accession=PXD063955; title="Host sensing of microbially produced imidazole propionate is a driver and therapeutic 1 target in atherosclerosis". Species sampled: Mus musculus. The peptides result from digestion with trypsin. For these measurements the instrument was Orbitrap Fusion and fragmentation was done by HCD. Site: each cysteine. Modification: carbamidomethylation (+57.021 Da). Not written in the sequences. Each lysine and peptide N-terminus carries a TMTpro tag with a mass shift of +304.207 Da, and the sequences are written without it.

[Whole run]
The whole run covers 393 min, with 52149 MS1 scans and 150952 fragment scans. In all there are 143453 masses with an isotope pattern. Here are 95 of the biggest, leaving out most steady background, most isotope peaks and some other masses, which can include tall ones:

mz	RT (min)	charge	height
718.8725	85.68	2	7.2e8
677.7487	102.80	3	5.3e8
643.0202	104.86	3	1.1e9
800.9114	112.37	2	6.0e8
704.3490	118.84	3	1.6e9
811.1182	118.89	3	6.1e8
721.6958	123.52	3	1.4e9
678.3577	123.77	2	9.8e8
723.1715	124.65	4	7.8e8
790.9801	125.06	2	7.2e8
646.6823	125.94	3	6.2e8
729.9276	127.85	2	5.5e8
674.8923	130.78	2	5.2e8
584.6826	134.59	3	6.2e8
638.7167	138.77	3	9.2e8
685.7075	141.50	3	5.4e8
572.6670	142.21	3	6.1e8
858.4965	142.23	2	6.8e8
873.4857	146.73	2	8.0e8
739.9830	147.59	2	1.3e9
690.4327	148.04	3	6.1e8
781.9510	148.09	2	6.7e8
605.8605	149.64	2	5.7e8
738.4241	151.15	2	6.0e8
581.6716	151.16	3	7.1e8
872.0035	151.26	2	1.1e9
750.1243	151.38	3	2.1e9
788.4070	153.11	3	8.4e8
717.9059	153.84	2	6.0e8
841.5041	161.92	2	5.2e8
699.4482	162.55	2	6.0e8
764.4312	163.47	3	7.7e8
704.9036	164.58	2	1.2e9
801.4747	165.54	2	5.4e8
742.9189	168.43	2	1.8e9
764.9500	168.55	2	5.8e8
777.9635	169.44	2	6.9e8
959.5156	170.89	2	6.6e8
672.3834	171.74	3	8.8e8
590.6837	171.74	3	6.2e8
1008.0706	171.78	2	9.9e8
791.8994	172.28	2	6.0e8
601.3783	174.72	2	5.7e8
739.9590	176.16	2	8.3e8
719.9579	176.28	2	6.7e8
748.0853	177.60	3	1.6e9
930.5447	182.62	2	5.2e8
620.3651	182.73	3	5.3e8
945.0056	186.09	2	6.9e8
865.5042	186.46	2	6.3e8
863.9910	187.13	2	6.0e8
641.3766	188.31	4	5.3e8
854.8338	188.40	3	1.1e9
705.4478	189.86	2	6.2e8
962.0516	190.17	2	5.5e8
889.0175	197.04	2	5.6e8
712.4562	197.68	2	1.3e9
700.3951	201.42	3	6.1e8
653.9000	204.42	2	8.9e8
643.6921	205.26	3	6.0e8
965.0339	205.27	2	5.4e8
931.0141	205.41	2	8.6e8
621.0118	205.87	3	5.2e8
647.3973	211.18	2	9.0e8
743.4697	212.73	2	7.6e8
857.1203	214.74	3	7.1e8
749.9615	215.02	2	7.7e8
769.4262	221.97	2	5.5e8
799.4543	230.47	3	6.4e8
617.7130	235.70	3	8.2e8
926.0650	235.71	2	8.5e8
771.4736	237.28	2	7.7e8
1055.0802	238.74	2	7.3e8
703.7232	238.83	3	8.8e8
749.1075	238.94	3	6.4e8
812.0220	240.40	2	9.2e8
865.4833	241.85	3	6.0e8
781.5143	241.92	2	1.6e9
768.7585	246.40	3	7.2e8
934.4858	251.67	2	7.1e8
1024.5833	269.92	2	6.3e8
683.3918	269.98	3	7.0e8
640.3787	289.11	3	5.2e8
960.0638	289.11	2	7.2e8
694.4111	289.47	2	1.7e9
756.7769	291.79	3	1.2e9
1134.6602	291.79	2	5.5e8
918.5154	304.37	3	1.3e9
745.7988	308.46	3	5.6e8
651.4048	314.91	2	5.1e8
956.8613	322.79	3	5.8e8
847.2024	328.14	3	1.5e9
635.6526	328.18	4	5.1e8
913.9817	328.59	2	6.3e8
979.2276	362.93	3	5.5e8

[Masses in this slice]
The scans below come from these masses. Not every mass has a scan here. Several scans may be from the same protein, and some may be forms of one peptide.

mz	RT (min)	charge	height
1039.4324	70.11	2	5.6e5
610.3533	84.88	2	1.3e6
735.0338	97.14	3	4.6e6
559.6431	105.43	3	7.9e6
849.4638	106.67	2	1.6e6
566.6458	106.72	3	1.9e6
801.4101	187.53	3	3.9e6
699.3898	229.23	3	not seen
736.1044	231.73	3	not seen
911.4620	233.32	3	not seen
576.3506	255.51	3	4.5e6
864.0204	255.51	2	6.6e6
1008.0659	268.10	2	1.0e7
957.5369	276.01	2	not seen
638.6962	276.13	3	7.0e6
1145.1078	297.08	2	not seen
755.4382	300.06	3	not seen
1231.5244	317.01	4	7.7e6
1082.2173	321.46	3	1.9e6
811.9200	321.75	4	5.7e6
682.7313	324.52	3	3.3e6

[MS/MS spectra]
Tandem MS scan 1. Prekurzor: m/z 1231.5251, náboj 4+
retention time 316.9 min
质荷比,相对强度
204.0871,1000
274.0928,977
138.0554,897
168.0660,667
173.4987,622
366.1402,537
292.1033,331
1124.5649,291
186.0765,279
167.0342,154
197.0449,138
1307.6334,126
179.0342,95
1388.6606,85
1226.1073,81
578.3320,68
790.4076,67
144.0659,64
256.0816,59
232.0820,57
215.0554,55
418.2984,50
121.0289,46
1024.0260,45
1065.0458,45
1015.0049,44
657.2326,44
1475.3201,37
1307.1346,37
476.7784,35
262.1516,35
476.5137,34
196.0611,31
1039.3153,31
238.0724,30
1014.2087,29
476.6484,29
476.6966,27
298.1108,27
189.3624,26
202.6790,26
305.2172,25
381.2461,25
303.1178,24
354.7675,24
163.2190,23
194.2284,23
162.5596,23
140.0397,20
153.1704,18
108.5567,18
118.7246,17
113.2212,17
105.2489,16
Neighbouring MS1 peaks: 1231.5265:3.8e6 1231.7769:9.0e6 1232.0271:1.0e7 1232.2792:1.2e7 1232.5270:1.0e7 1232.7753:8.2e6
Likeliest peptide: unidentified

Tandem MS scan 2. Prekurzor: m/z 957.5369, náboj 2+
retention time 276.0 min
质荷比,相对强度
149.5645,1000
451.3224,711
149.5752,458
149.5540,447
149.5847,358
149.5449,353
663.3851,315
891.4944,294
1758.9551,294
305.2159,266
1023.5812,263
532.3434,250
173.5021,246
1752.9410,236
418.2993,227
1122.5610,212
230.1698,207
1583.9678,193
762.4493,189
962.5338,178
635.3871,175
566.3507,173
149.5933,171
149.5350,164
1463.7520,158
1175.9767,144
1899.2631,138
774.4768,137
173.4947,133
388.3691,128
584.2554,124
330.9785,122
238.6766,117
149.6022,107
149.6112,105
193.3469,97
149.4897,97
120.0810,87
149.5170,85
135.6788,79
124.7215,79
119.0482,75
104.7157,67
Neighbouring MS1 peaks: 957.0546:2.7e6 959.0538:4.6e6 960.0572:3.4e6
Likeliest peptide: LNMVEACLLDK
Probability: 99%
Protein: Gamma-interferon-inducible lysosomal thiol reductase (Ifi30, Q9ESY9)
What each peak is: 451.3224 = y1; 663.3851 = b3; 891.4944 = b5; 305.2159 = intact tag; 1023.5812 = y6; 532.3434 = b2; 418.2993 = b1; 1122.5610 = b7; 762.4493 = b4; 962.5338 = b6; 635.3871 = a3; 566.3507 = y2; 1463.7520 = b10

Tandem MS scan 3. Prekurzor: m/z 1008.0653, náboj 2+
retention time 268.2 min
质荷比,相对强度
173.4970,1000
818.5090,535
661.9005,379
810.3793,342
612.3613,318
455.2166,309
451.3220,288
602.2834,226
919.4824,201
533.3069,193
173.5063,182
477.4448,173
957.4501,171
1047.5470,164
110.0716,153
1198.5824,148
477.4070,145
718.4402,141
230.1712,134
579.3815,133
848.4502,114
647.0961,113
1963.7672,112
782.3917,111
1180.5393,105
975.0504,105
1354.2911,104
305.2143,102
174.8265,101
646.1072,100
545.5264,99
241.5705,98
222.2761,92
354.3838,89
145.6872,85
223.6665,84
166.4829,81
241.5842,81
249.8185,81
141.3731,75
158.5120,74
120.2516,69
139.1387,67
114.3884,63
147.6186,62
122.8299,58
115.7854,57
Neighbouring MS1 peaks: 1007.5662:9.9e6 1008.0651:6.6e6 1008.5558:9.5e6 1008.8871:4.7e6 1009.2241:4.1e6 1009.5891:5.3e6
Likeliest peptide: no confident match

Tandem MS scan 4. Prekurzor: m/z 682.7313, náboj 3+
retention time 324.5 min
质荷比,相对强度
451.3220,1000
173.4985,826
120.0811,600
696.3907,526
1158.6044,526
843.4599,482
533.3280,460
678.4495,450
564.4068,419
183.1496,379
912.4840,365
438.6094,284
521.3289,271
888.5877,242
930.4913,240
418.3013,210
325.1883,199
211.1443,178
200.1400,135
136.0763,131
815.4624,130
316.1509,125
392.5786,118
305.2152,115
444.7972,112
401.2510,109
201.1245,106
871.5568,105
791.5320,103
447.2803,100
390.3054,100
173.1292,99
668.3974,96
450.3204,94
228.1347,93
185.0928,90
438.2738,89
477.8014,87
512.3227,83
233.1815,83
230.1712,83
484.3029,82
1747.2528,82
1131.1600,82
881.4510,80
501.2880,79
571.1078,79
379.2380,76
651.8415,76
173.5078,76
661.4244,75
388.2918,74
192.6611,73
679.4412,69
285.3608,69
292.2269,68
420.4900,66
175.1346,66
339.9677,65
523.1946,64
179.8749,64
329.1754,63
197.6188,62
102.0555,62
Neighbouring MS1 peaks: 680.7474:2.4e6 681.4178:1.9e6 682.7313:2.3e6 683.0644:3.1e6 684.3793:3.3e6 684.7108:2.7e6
Likeliest peptide: IDYFSLDPLNIK
Probability: 99%
Protein: EH domain-binding protein 1-like protein 1 (Ehbp1l1, Q99MS7)
What each peak is: 451.3220 = y1; 120.0811 = imm(F); 696.3907 = b3; 1158.6044 = b7; 843.4599 = b4; 533.3280 = b2; 678.4495 = y3; 564.4068 = y2; 183.1496 = int(PL-CO); 912.4840 = b5-H2O; 888.5877 = y5; 930.4913 = b5; 418.3013 = b1; 325.1883 = int(PLN); 211.1443 = int(PL); 200.1400 = int(LN-CO); 136.0763 = imm(Y); 815.4624 = a4; 316.1509 = int(SLD); 305.2152 = intact tag; 444.7972 = y5++; 201.1245 = int(SL); 871.5568 = y5-NH3; 791.5320 = y4; 390.3054 = a1; 173.1292 = int(SL-CO); 668.3974 = a3; 228.1347 = int(LN); 438.2738 = int(PLNI); 661.4244 = y3-NH3

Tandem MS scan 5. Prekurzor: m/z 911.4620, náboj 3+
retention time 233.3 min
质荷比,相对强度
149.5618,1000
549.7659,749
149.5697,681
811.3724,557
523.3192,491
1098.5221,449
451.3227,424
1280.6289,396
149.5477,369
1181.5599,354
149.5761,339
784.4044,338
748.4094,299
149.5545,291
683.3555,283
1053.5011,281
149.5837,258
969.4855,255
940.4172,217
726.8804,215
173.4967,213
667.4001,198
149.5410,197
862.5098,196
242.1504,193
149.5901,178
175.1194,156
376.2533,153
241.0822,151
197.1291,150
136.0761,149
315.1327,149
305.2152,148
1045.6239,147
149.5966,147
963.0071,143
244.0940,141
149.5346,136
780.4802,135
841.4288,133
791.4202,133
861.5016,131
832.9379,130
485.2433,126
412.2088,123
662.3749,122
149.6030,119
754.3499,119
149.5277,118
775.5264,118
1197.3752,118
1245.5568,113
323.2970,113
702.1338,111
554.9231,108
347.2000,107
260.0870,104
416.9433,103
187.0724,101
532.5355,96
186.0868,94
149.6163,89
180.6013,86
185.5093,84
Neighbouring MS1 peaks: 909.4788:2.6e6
Likeliest peptide: AFCTGQELQLVQLEGGGGSGTYR
Probability: 99%
Protein: EH domain-binding protein 1-like protein 1 (Ehbp1l1, Q99MS7)
What each peak is: 811.3724 = y9; 523.3192 = b2; 1098.5221 = b7; 1280.6289 = y13; 1181.5599 = y12; 784.4044 = b4; 683.3555 = b3; 1053.5011 = y11; 969.4855 = b6; 940.4172 = y10; 175.1194 = y1; 376.2533 = b1; 136.0761 = imm(Y); 315.1327 = int(GQE); 305.2152 = intact tag; 244.0940 = int(EGG); 841.4288 = b5; 754.3499 = y8

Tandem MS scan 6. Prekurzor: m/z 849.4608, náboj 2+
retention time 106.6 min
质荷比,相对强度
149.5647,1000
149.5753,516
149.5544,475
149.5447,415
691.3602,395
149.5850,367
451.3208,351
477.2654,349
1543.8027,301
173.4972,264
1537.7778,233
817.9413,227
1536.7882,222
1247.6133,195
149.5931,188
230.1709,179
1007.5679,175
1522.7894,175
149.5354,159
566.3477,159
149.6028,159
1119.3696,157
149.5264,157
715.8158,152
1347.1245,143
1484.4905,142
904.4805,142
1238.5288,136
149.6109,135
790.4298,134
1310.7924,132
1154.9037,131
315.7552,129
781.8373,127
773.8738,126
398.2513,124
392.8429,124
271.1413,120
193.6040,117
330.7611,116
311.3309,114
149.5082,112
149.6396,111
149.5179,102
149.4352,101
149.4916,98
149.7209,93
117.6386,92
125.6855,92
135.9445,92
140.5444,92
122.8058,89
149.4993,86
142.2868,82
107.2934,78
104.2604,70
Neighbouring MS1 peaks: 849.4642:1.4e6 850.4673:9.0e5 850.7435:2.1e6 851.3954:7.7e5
Likeliest peptide: GDVDVNVEDK
Probability: 99%
Protein: 1-phosphatidylinositol 4,5-bisphosphate phosphodiesterase gamma-2 (Plcg2, Q8CIH5)
What each peak is: 691.3602 = b4; 451.3208 = y1; 477.2654 = b2; 1247.6133 = b9; 1007.5679 = y6; 566.3477 = y2; 904.4805 = b6; 790.4298 = b5

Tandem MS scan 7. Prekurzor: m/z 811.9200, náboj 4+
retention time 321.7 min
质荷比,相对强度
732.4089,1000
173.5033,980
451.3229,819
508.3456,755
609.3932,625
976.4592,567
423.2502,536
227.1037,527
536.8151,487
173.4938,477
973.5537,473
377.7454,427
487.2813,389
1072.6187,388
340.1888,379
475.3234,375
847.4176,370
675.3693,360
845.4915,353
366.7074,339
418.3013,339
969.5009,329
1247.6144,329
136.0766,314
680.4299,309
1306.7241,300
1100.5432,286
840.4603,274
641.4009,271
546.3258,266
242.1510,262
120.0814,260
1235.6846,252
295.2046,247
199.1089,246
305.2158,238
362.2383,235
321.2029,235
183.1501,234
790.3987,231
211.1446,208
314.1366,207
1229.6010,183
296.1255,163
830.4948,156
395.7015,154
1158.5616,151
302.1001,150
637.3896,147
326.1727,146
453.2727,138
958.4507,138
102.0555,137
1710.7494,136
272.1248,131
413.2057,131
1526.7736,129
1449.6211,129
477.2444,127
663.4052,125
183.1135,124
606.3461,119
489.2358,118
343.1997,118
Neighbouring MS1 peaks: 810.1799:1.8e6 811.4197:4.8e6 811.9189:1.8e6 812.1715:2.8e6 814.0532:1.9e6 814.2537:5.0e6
Likeliest peptide: LGPCLQVYAPEVSPESIMECATGK
Probability: 99%
Protein: Gamma-interferon-inducible lysosomal thiol reductase (Ifi30, Q9ESY9)
What each peak is: 732.4089 = b4; 451.3229 = y1; 508.3456 = y2; 609.3932 = y3; 973.5537 = b6; 1072.6187 = b7; 475.3234 = b2; 845.4915 = b5; 418.3013 = b1; 969.5009 = y6; 136.0766 = imm(Y); 680.4299 = y4; 1306.7241 = b9; 1100.5432 = y7; 840.4603 = y5; 1235.6846 = b8; 305.2158 = intact tag; 314.1366 = int(SPE); 296.1255 = int(SPE-H2O); 326.1727 = int(PEV); 102.0555 = imm(E); 413.2057 = int(PEVS); 1526.7736 = y11; 663.4052 = y4-NH3

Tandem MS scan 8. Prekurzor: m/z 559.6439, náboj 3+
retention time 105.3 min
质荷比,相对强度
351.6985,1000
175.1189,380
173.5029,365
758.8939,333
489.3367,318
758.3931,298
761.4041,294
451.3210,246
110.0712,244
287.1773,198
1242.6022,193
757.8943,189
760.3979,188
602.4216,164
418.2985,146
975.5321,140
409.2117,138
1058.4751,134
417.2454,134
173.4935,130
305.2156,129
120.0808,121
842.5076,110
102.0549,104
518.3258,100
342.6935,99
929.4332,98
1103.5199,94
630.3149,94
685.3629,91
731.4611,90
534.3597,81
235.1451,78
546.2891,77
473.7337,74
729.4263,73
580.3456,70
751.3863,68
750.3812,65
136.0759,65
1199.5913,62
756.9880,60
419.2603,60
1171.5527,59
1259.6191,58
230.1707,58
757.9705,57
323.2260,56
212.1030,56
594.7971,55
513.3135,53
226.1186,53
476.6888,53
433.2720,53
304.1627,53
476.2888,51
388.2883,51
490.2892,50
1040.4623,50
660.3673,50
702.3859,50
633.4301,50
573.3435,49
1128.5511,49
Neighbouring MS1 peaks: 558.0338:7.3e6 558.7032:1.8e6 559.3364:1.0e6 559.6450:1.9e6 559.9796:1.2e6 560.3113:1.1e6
Likeliest peptide: IALEEDERLER
Probability: 99%
Protein: EH domain-binding protein 1-like protein 1 (Ehbp1l1, Q99MS7)
What each peak is: 351.6985 = y5++; 175.1189 = y1; 489.3367 = b2; 287.1773 = y4++; 1242.6022 = y10-NH3; 602.4216 = b3; 418.2985 = b1; 975.5321 = b6; 409.2117 = y6++; 1058.4751 = y8-NH3; 417.2454 = y3; 305.2156 = intact tag; 102.0549 = imm(E); 342.6935 = y5-H2O++; 929.4332 = y7-NH3; 630.3149 = y10++; 685.3629 = y5-NH3; 731.4611 = b4; 473.7337 = y7++; 1171.5527 = y9-NH3; 1259.6191 = y10; 594.7971 = y9++; 304.1627 = y2; 702.3859 = y5; 573.3435 = y4

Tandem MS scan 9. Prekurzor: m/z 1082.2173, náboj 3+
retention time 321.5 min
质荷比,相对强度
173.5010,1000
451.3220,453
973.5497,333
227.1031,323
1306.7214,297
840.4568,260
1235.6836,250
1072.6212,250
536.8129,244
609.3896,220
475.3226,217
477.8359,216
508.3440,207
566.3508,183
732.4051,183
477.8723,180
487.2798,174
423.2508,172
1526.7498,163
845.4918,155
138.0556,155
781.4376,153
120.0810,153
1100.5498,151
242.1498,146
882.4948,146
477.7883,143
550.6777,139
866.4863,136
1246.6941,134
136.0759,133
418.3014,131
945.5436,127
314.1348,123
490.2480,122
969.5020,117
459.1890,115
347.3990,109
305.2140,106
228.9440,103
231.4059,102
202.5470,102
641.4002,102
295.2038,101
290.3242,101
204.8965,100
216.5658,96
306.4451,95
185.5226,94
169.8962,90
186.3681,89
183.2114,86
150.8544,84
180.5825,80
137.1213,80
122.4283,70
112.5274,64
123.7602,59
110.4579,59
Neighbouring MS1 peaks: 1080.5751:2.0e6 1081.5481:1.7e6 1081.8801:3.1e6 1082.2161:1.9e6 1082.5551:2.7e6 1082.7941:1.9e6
Same neutral mass as scan 7, at another charge and at about the same time. Recurring here: scan 7's b9, y1, y2, y3, y5, y6, y7 and y11.
Likeliest peptide: LGPCLQVYAPEVSPESIMECATGK
Probability: 90%
Protein: Gamma-interferon-inducible lysosomal thiol reductase (Ifi30, Q9ESY9)
What each peak is: 451.3220 = y1; 973.5497 = b6; 1306.7214 = b9; 840.4568 = y5; 1235.6836 = b8; 1072.6212 = b7; 609.3896 = y3; 475.3226 = b2; 508.3440 = y2; 732.4051 = b4; 1526.7498 = y11; 845.4918 = b5; 1100.5498 = y7; 136.0759 = imm(Y); 418.3014 = b1; 314.1348 = int(SPE); 969.5020 = y6; 305.2140 = intact tag

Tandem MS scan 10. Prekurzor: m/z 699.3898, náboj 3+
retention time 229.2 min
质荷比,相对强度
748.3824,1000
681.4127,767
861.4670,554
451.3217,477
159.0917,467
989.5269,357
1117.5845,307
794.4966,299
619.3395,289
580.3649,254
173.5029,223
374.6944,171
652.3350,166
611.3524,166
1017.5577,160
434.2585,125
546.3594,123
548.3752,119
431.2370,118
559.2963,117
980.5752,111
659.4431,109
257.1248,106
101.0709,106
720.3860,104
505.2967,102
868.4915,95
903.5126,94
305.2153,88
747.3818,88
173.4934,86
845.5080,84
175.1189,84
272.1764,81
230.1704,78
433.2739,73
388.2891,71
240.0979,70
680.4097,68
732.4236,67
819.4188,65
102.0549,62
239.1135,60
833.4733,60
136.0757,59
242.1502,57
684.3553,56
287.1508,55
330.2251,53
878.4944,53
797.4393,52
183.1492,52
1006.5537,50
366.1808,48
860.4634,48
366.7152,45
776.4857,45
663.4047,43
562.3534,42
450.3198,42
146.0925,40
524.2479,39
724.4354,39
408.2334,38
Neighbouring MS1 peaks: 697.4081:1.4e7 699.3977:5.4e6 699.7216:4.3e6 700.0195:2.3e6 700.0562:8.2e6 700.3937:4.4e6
Likeliest peptide: QIIEDNPLGSLCK with an M+1 precursor
Probability: 60%
Also possible: QIIEDN[+0.9840]PLGSLCK - 25%
Protein: 1-phosphatidylinositol 4,5-bisphosphate phosphodiesterase gamma-2 (Plcg2, Q8CIH5)
What each peak is, taking the likeliest candidate: 451.3217 = y1; 611.3524 = y2; 1017.5577 = b6; 546.3594 = b2; 659.4431 = b3; 101.0709 = imm(Q); 868.4915 = y5; 903.5126 = b5; 305.2153 = intact tag; 433.2739 = b1; 102.0549 = imm(E); 724.4354 = y3

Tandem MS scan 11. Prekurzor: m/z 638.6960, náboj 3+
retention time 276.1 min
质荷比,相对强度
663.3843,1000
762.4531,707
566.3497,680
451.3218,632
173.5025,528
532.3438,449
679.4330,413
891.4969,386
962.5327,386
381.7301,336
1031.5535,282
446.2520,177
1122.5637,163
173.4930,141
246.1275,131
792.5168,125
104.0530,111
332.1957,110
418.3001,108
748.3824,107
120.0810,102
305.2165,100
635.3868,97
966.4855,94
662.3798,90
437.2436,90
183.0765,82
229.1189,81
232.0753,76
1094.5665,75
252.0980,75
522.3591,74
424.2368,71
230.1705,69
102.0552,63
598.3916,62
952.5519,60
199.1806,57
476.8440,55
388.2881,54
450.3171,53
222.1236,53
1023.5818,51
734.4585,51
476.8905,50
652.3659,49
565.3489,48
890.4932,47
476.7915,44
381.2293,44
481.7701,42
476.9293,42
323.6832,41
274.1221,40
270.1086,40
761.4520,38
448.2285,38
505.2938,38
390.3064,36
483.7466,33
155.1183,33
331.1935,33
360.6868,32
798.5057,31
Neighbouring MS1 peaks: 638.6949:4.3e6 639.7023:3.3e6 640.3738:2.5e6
The same neutral mass as scan 2, at another charge and at about the same time. Recurring here: that scan's b3, b4, b5, b6, b7, y1, y2 and y6.
Likeliest peptide: LNMVEACLLDK
Probability: 99%
Protein: Gamma-interferon-inducible lysosomal thiol reductase (Ifi30, Q9ESY9)
What each peak is: 663.3843 = b3; 762.4531 = b4; 566.3497 = y2; 451.3218 = y1; 532.3438 = b2; 679.4330 = y3; 891.4969 = b5; 962.5327 = b6; 1122.5637 = b7; 246.1275 = int(CL-CO); 792.5168 = y4; 104.0530 = imm(M); 418.3001 = b1; 305.2165 = intact tag; 635.3868 = a3; 229.1189 = int(VE); 232.0753 = int(AC); 1094.5665 = a7; 102.0552 = imm(E); 952.5519 = y5; 1023.5818 = y6; 734.4585 = a4; 274.1221 = int(CL); 390.3064 = a1

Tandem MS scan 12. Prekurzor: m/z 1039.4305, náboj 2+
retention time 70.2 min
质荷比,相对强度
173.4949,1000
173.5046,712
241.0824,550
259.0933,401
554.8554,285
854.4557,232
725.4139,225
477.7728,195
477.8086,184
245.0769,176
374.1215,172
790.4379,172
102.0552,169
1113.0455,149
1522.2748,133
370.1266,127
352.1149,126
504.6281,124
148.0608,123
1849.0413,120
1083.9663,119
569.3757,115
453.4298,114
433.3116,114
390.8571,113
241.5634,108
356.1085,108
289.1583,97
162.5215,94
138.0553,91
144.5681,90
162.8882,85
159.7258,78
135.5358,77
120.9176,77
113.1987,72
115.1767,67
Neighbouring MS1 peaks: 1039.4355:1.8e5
Likeliest peptide: no peptide assigned

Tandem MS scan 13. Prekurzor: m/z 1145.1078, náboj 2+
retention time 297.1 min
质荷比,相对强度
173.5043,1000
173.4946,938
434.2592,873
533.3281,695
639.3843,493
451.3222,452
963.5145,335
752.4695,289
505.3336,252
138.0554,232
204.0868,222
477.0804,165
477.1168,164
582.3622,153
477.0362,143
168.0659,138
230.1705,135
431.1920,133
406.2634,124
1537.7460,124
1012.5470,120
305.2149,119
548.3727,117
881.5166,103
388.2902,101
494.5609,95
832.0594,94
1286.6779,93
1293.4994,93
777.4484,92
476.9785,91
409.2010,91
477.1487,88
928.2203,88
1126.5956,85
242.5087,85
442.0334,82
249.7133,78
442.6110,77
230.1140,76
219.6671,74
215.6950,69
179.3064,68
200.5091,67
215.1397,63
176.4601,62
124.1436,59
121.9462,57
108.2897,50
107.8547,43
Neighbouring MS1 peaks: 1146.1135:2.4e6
Likeliest peptide: EVPFADLSNMEIGMK
Probability: 99%
Protein: Scaffold protein ILK (Ilk, O55222)
What each peak is: 434.2592 = b1; 533.3281 = b2; 639.3843 = y3; 451.3222 = y1; 963.5145 = b6; 752.4695 = y4; 505.3336 = a2; 582.3622 = y2; 431.1920 = int(PFAD); 406.2634 = a1; 1537.7460 = b11; 1012.5470 = y6; 305.2149 = intact tag; 881.5166 = y5; 777.4484 = b4; 1126.5956 = y7

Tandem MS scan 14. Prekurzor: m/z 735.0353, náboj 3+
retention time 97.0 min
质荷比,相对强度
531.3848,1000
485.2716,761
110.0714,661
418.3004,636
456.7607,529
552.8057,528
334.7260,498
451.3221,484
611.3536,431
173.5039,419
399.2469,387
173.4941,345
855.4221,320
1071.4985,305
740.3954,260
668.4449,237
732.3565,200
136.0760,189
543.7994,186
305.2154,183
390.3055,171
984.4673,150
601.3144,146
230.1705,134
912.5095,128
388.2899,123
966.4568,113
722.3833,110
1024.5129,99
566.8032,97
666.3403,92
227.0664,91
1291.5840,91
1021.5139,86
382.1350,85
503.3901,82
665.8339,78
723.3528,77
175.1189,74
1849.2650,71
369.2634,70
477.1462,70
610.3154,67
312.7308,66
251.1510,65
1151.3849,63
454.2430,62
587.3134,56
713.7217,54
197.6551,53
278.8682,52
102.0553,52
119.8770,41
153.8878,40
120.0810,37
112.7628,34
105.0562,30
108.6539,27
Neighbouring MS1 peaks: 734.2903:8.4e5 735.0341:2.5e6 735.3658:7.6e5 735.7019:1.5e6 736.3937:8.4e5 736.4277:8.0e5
Likeliest peptide: IIHEDGYSEDECK
Probability: 99%
Protein: Guanine nucleotide-binding protein G(i) subunit alpha-3 (Gnai3, Q9DC51)
What each peak is: 531.3848 = b2; 485.2716 = b6++; 110.0714 = imm(H); 418.3004 = b1; 456.7607 = b5++; 334.7260 = b3++; 451.3221 = y1; 611.3536 = y2; 399.2469 = b4++; 855.4221 = y4; 1071.4985 = y6; 740.3954 = y3; 668.4449 = b3; 732.3565 = b10++; 136.0760 = imm(Y); 305.2154 = intact tag; 390.3055 = a1; 984.4673 = y5; 601.3144 = b8-H2O++; 912.5095 = b5; 966.4568 = y5-H2O; 722.3833 = y3-H2O; 566.8032 = b7++; 666.3403 = b9-H2O++ M+1; 1291.5840 = y8; 382.1350 = int(HED); 503.3901 = a2; 665.8339 = b9-H2O++; 610.3154 = b8++; 251.1510 = int(IH); 102.0553 = imm(E)

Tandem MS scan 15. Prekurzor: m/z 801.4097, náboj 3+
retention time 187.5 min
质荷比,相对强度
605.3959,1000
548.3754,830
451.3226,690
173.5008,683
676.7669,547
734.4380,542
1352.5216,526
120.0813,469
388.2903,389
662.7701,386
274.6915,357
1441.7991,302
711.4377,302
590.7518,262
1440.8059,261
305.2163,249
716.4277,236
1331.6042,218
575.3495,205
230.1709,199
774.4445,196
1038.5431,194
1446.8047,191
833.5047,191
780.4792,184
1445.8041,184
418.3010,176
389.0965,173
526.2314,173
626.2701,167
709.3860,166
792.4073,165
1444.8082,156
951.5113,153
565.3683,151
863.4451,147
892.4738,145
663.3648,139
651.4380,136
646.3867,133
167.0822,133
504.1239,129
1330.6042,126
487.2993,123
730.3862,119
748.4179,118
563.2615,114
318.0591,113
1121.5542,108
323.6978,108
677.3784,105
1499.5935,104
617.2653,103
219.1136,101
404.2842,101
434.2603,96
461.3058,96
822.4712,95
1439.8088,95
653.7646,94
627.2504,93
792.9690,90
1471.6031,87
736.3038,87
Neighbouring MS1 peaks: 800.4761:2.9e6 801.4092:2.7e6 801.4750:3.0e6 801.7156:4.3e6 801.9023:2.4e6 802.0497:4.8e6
Likeliest peptide: VGNAQPSLPDCLDAGDLAQR with an M+1 precursor
Probability: 90%
Protein: EH domain-binding protein 1-like protein 1 (Ehbp1l1, Q99MS7)
What each peak is: 305.2163 = intact tag; 1331.6042 = y12 M+1; 575.3495 = b3; 774.4445 = b5; 646.3867 = b4; 1330.6042 = y12; 487.2993 = y4; 730.3862 = y7; 404.2842 = b1; 461.3058 = b2

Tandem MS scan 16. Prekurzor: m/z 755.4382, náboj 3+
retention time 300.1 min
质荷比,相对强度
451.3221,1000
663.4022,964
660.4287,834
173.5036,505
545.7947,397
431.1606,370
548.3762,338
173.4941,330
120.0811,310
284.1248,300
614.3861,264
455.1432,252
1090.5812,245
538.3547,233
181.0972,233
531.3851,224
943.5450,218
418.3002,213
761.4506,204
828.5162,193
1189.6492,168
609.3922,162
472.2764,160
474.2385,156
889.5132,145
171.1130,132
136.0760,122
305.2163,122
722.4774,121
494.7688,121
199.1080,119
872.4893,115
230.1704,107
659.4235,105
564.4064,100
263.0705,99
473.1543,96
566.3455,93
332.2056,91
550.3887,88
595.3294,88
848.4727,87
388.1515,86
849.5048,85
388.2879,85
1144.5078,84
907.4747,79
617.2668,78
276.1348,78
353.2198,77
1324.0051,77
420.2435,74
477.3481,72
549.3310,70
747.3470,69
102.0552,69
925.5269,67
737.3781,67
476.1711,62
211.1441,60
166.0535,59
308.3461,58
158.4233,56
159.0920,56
Likeliest peptide: LLEPADM[+15.9949]VLLSVPDK
Probability: 99%
Protein: EH domain-binding protein 1-like protein 1 (Ehbp1l1, Q99MS7)
What each peak is: 451.3221 = y1; 663.4022 = y3; 660.4287 = b3; 431.1606 = int(PADM[+15.9949]); 284.1248 = int(PAD); 1090.5812 = b7; 531.3851 = b2; 943.5450 = b6; 418.3002 = b1; 828.5162 = b5; 1189.6492 = b8; 305.2163 = intact tag; 566.3455 = y2; 332.2056 = y3++; 849.5048 = y5; 102.0552 = imm(E); 925.5269 = b6-H2O

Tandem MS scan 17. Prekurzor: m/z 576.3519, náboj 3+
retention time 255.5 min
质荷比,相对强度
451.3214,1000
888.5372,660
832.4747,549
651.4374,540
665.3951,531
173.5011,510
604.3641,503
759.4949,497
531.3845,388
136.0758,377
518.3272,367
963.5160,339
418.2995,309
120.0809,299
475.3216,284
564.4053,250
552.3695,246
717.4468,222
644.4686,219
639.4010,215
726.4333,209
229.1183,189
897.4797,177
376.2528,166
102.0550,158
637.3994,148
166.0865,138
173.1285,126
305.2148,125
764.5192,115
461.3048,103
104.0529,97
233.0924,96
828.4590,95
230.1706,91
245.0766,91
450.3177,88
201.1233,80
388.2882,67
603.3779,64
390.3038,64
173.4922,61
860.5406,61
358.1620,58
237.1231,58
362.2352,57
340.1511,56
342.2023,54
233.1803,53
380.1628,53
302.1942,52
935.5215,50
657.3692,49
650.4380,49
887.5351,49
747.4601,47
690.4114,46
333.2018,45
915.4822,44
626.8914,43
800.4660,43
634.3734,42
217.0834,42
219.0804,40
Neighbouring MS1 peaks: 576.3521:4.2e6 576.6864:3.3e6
Likeliest peptide: ILLDELSSTK
Probability: 99%
Protein: Protein prenyltransferase alpha subunit repeat containing 1 (Ptar1, A0A494B9V8)
What each peak is: 451.3214 = y1; 888.5372 = b5; 759.4949 = b4; 531.3845 = b2; 418.2995 = b1; 552.3695 = y2; 644.4686 = b3; 639.4010 = y3; 726.4333 = y4; 102.0550 = imm(E); 305.2148 = intact tag; 390.3038 = a1; 860.5406 = a5; 358.1620 = int(LDE); 340.1511 = int(LDE-H2O); 342.2023 = int(LLD)

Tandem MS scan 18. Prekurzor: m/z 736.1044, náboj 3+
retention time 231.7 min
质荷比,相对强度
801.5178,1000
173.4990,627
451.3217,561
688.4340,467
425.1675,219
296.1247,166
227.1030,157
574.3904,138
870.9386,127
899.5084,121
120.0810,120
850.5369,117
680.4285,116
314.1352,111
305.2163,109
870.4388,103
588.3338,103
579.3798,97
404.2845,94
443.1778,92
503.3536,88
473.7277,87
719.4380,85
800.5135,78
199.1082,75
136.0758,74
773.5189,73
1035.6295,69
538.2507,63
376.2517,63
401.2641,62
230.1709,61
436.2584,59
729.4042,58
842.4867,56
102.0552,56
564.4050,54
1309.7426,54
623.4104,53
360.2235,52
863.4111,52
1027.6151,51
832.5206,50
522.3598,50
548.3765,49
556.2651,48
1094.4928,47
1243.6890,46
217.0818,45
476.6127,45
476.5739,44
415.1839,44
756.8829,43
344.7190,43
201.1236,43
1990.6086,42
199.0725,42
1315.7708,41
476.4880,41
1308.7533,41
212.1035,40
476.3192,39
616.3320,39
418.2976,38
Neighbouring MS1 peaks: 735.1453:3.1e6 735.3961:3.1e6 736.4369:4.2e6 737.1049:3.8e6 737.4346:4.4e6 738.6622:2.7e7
Likeliest peptide: VVANLPESELLGTQK
Probability: 99%
Protein: EH domain-binding protein 1-like protein 1 (Ehbp1l1, Q99MS7)
What each peak is: 801.5178 = b5; 451.3217 = y1; 688.4340 = b4; 296.1247 = int(PES-H2O); 227.1030 = int(PE); 574.3904 = b3; 850.5369 = y5; 680.4285 = y3; 314.1352 = int(PES); 305.2163 = intact tag; 579.3798 = y2; 404.2845 = b1; 443.1778 = int(PESE); 503.3536 = b2; 719.4380 = y4-H2O; 199.1082 = int(PE-CO); 773.5189 = a5; 102.0552 = imm(E); 360.2235 = y4-H2O++; 1027.6151 = b7; 832.5206 = y5-H2O; 556.2651 = int(PESEL); 1243.6890 = b9; 217.0818 = int(ES); 199.0725 = int(ES-H2O)

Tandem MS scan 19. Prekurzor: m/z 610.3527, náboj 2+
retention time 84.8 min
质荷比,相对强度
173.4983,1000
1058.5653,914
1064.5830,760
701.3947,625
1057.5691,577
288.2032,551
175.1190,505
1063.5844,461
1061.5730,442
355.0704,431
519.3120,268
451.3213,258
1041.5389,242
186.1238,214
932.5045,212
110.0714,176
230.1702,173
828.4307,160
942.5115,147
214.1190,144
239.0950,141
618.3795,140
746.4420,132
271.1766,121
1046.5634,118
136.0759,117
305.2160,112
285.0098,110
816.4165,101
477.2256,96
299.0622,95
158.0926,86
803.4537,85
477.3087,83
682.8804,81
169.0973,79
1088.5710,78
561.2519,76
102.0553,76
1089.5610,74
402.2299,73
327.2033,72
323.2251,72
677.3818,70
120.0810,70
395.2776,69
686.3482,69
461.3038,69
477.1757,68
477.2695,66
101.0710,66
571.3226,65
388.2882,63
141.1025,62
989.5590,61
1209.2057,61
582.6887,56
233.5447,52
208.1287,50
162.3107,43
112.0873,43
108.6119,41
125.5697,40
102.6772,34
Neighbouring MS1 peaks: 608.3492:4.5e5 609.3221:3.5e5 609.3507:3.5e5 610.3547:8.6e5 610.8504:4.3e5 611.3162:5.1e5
Likeliest peptide: VDVQGEIR
Probability: 99%
Protein: AP-4 complex subunit mu-1 (Ap4m1, Q9JKC7)
What each peak is: 701.3947 = y6; 288.2032 = y2; 175.1190 = y1; 519.3120 = b2; 932.5045 = b6; 618.3795 = b3; 746.4420 = b4; 271.1766 = y2-NH3; 305.2160 = intact tag; 816.4165 = y7; 158.0926 = y1-NH3; 803.4537 = b5; 102.0553 = imm(E); 101.0710 = imm(Q); 112.0873 = imm(R-NH3)

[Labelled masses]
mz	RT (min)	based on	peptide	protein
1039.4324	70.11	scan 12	unassigned	-
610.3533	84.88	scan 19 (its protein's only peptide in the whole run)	VDVQGEIR	Ap4m1 (rests on one peptide)
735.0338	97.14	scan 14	IIHEDGYSEDECK	Gnai3
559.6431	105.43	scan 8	IALEEDERLER	Ehbp1l1
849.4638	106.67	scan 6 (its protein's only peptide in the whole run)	GDVDVNVEDK	Plcg2 (rests on one peptide)
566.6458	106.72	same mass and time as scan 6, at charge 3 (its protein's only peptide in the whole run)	GDVDVNVEDK	Plcg2 (rests on one peptide)
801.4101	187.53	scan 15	VGNAQPSLPDCLDAGDLAQR with an M+1 precursor	Ehbp1l1
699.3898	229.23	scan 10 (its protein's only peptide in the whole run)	QIIEDNPLGSLCK with an M+1 precursor (uncertain)	Plcg2 (rests on one peptide)
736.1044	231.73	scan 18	VVANLPESELLGTQK	Ehbp1l1
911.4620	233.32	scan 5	AFCTGQELQLVQLEGGGGSGTYR	Ehbp1l1
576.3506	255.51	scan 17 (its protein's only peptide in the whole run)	ILLDELSSTK	Ptar1 (rests on one peptide)
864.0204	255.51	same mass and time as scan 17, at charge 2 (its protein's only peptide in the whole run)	ILLDELSSTK	Ptar1 (rests on one peptide)
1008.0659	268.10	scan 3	unassigned	-
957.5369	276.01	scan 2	LNMVEACLLDK	Ifi30
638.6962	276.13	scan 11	LNMVEACLLDK	Ifi30
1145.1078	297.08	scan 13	EVPFADLSNMEIGMK	Ilk
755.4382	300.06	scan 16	LLEPADM[+15.9949]VLLSVPDK	Ehbp1l1
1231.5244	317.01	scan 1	unassigned	-
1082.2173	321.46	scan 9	LGPCLQVYAPEVSPESIMECATGK	Ifi30
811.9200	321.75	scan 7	LGPCLQVYAPEVSPESIMECATGK	Ifi30
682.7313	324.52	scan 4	IDYFSLDPLNIK	Ehbp1l1

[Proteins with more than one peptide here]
- Scans 2, 7, 9 and 11: 2 peptides of Gamma-interferon-inducible lysosomal thiol reductase (Ifi30, Q9ESY9). These scans cover residues 123-133 and 156-179 of its 248 residues.
- Scans 4, 5, 8, 15, 16 and 18: 6 peptides of EH domain-binding protein 1-like protein 1 (Ehbp1l1, Q99MS7). These scans cover residues 894-908, 1258-1269, 1287-1301, 1313-1355 and 1684-1694 of its 1716 residues.
- Scans 6 and 10: 2 peptides of 1-phosphatidylinositol 4,5-bisphosphate phosphodiesterase gamma-2 (Plcg2, Q8CIH5). These scans cover residues 462-471 and 838-850 of its 1265 residues.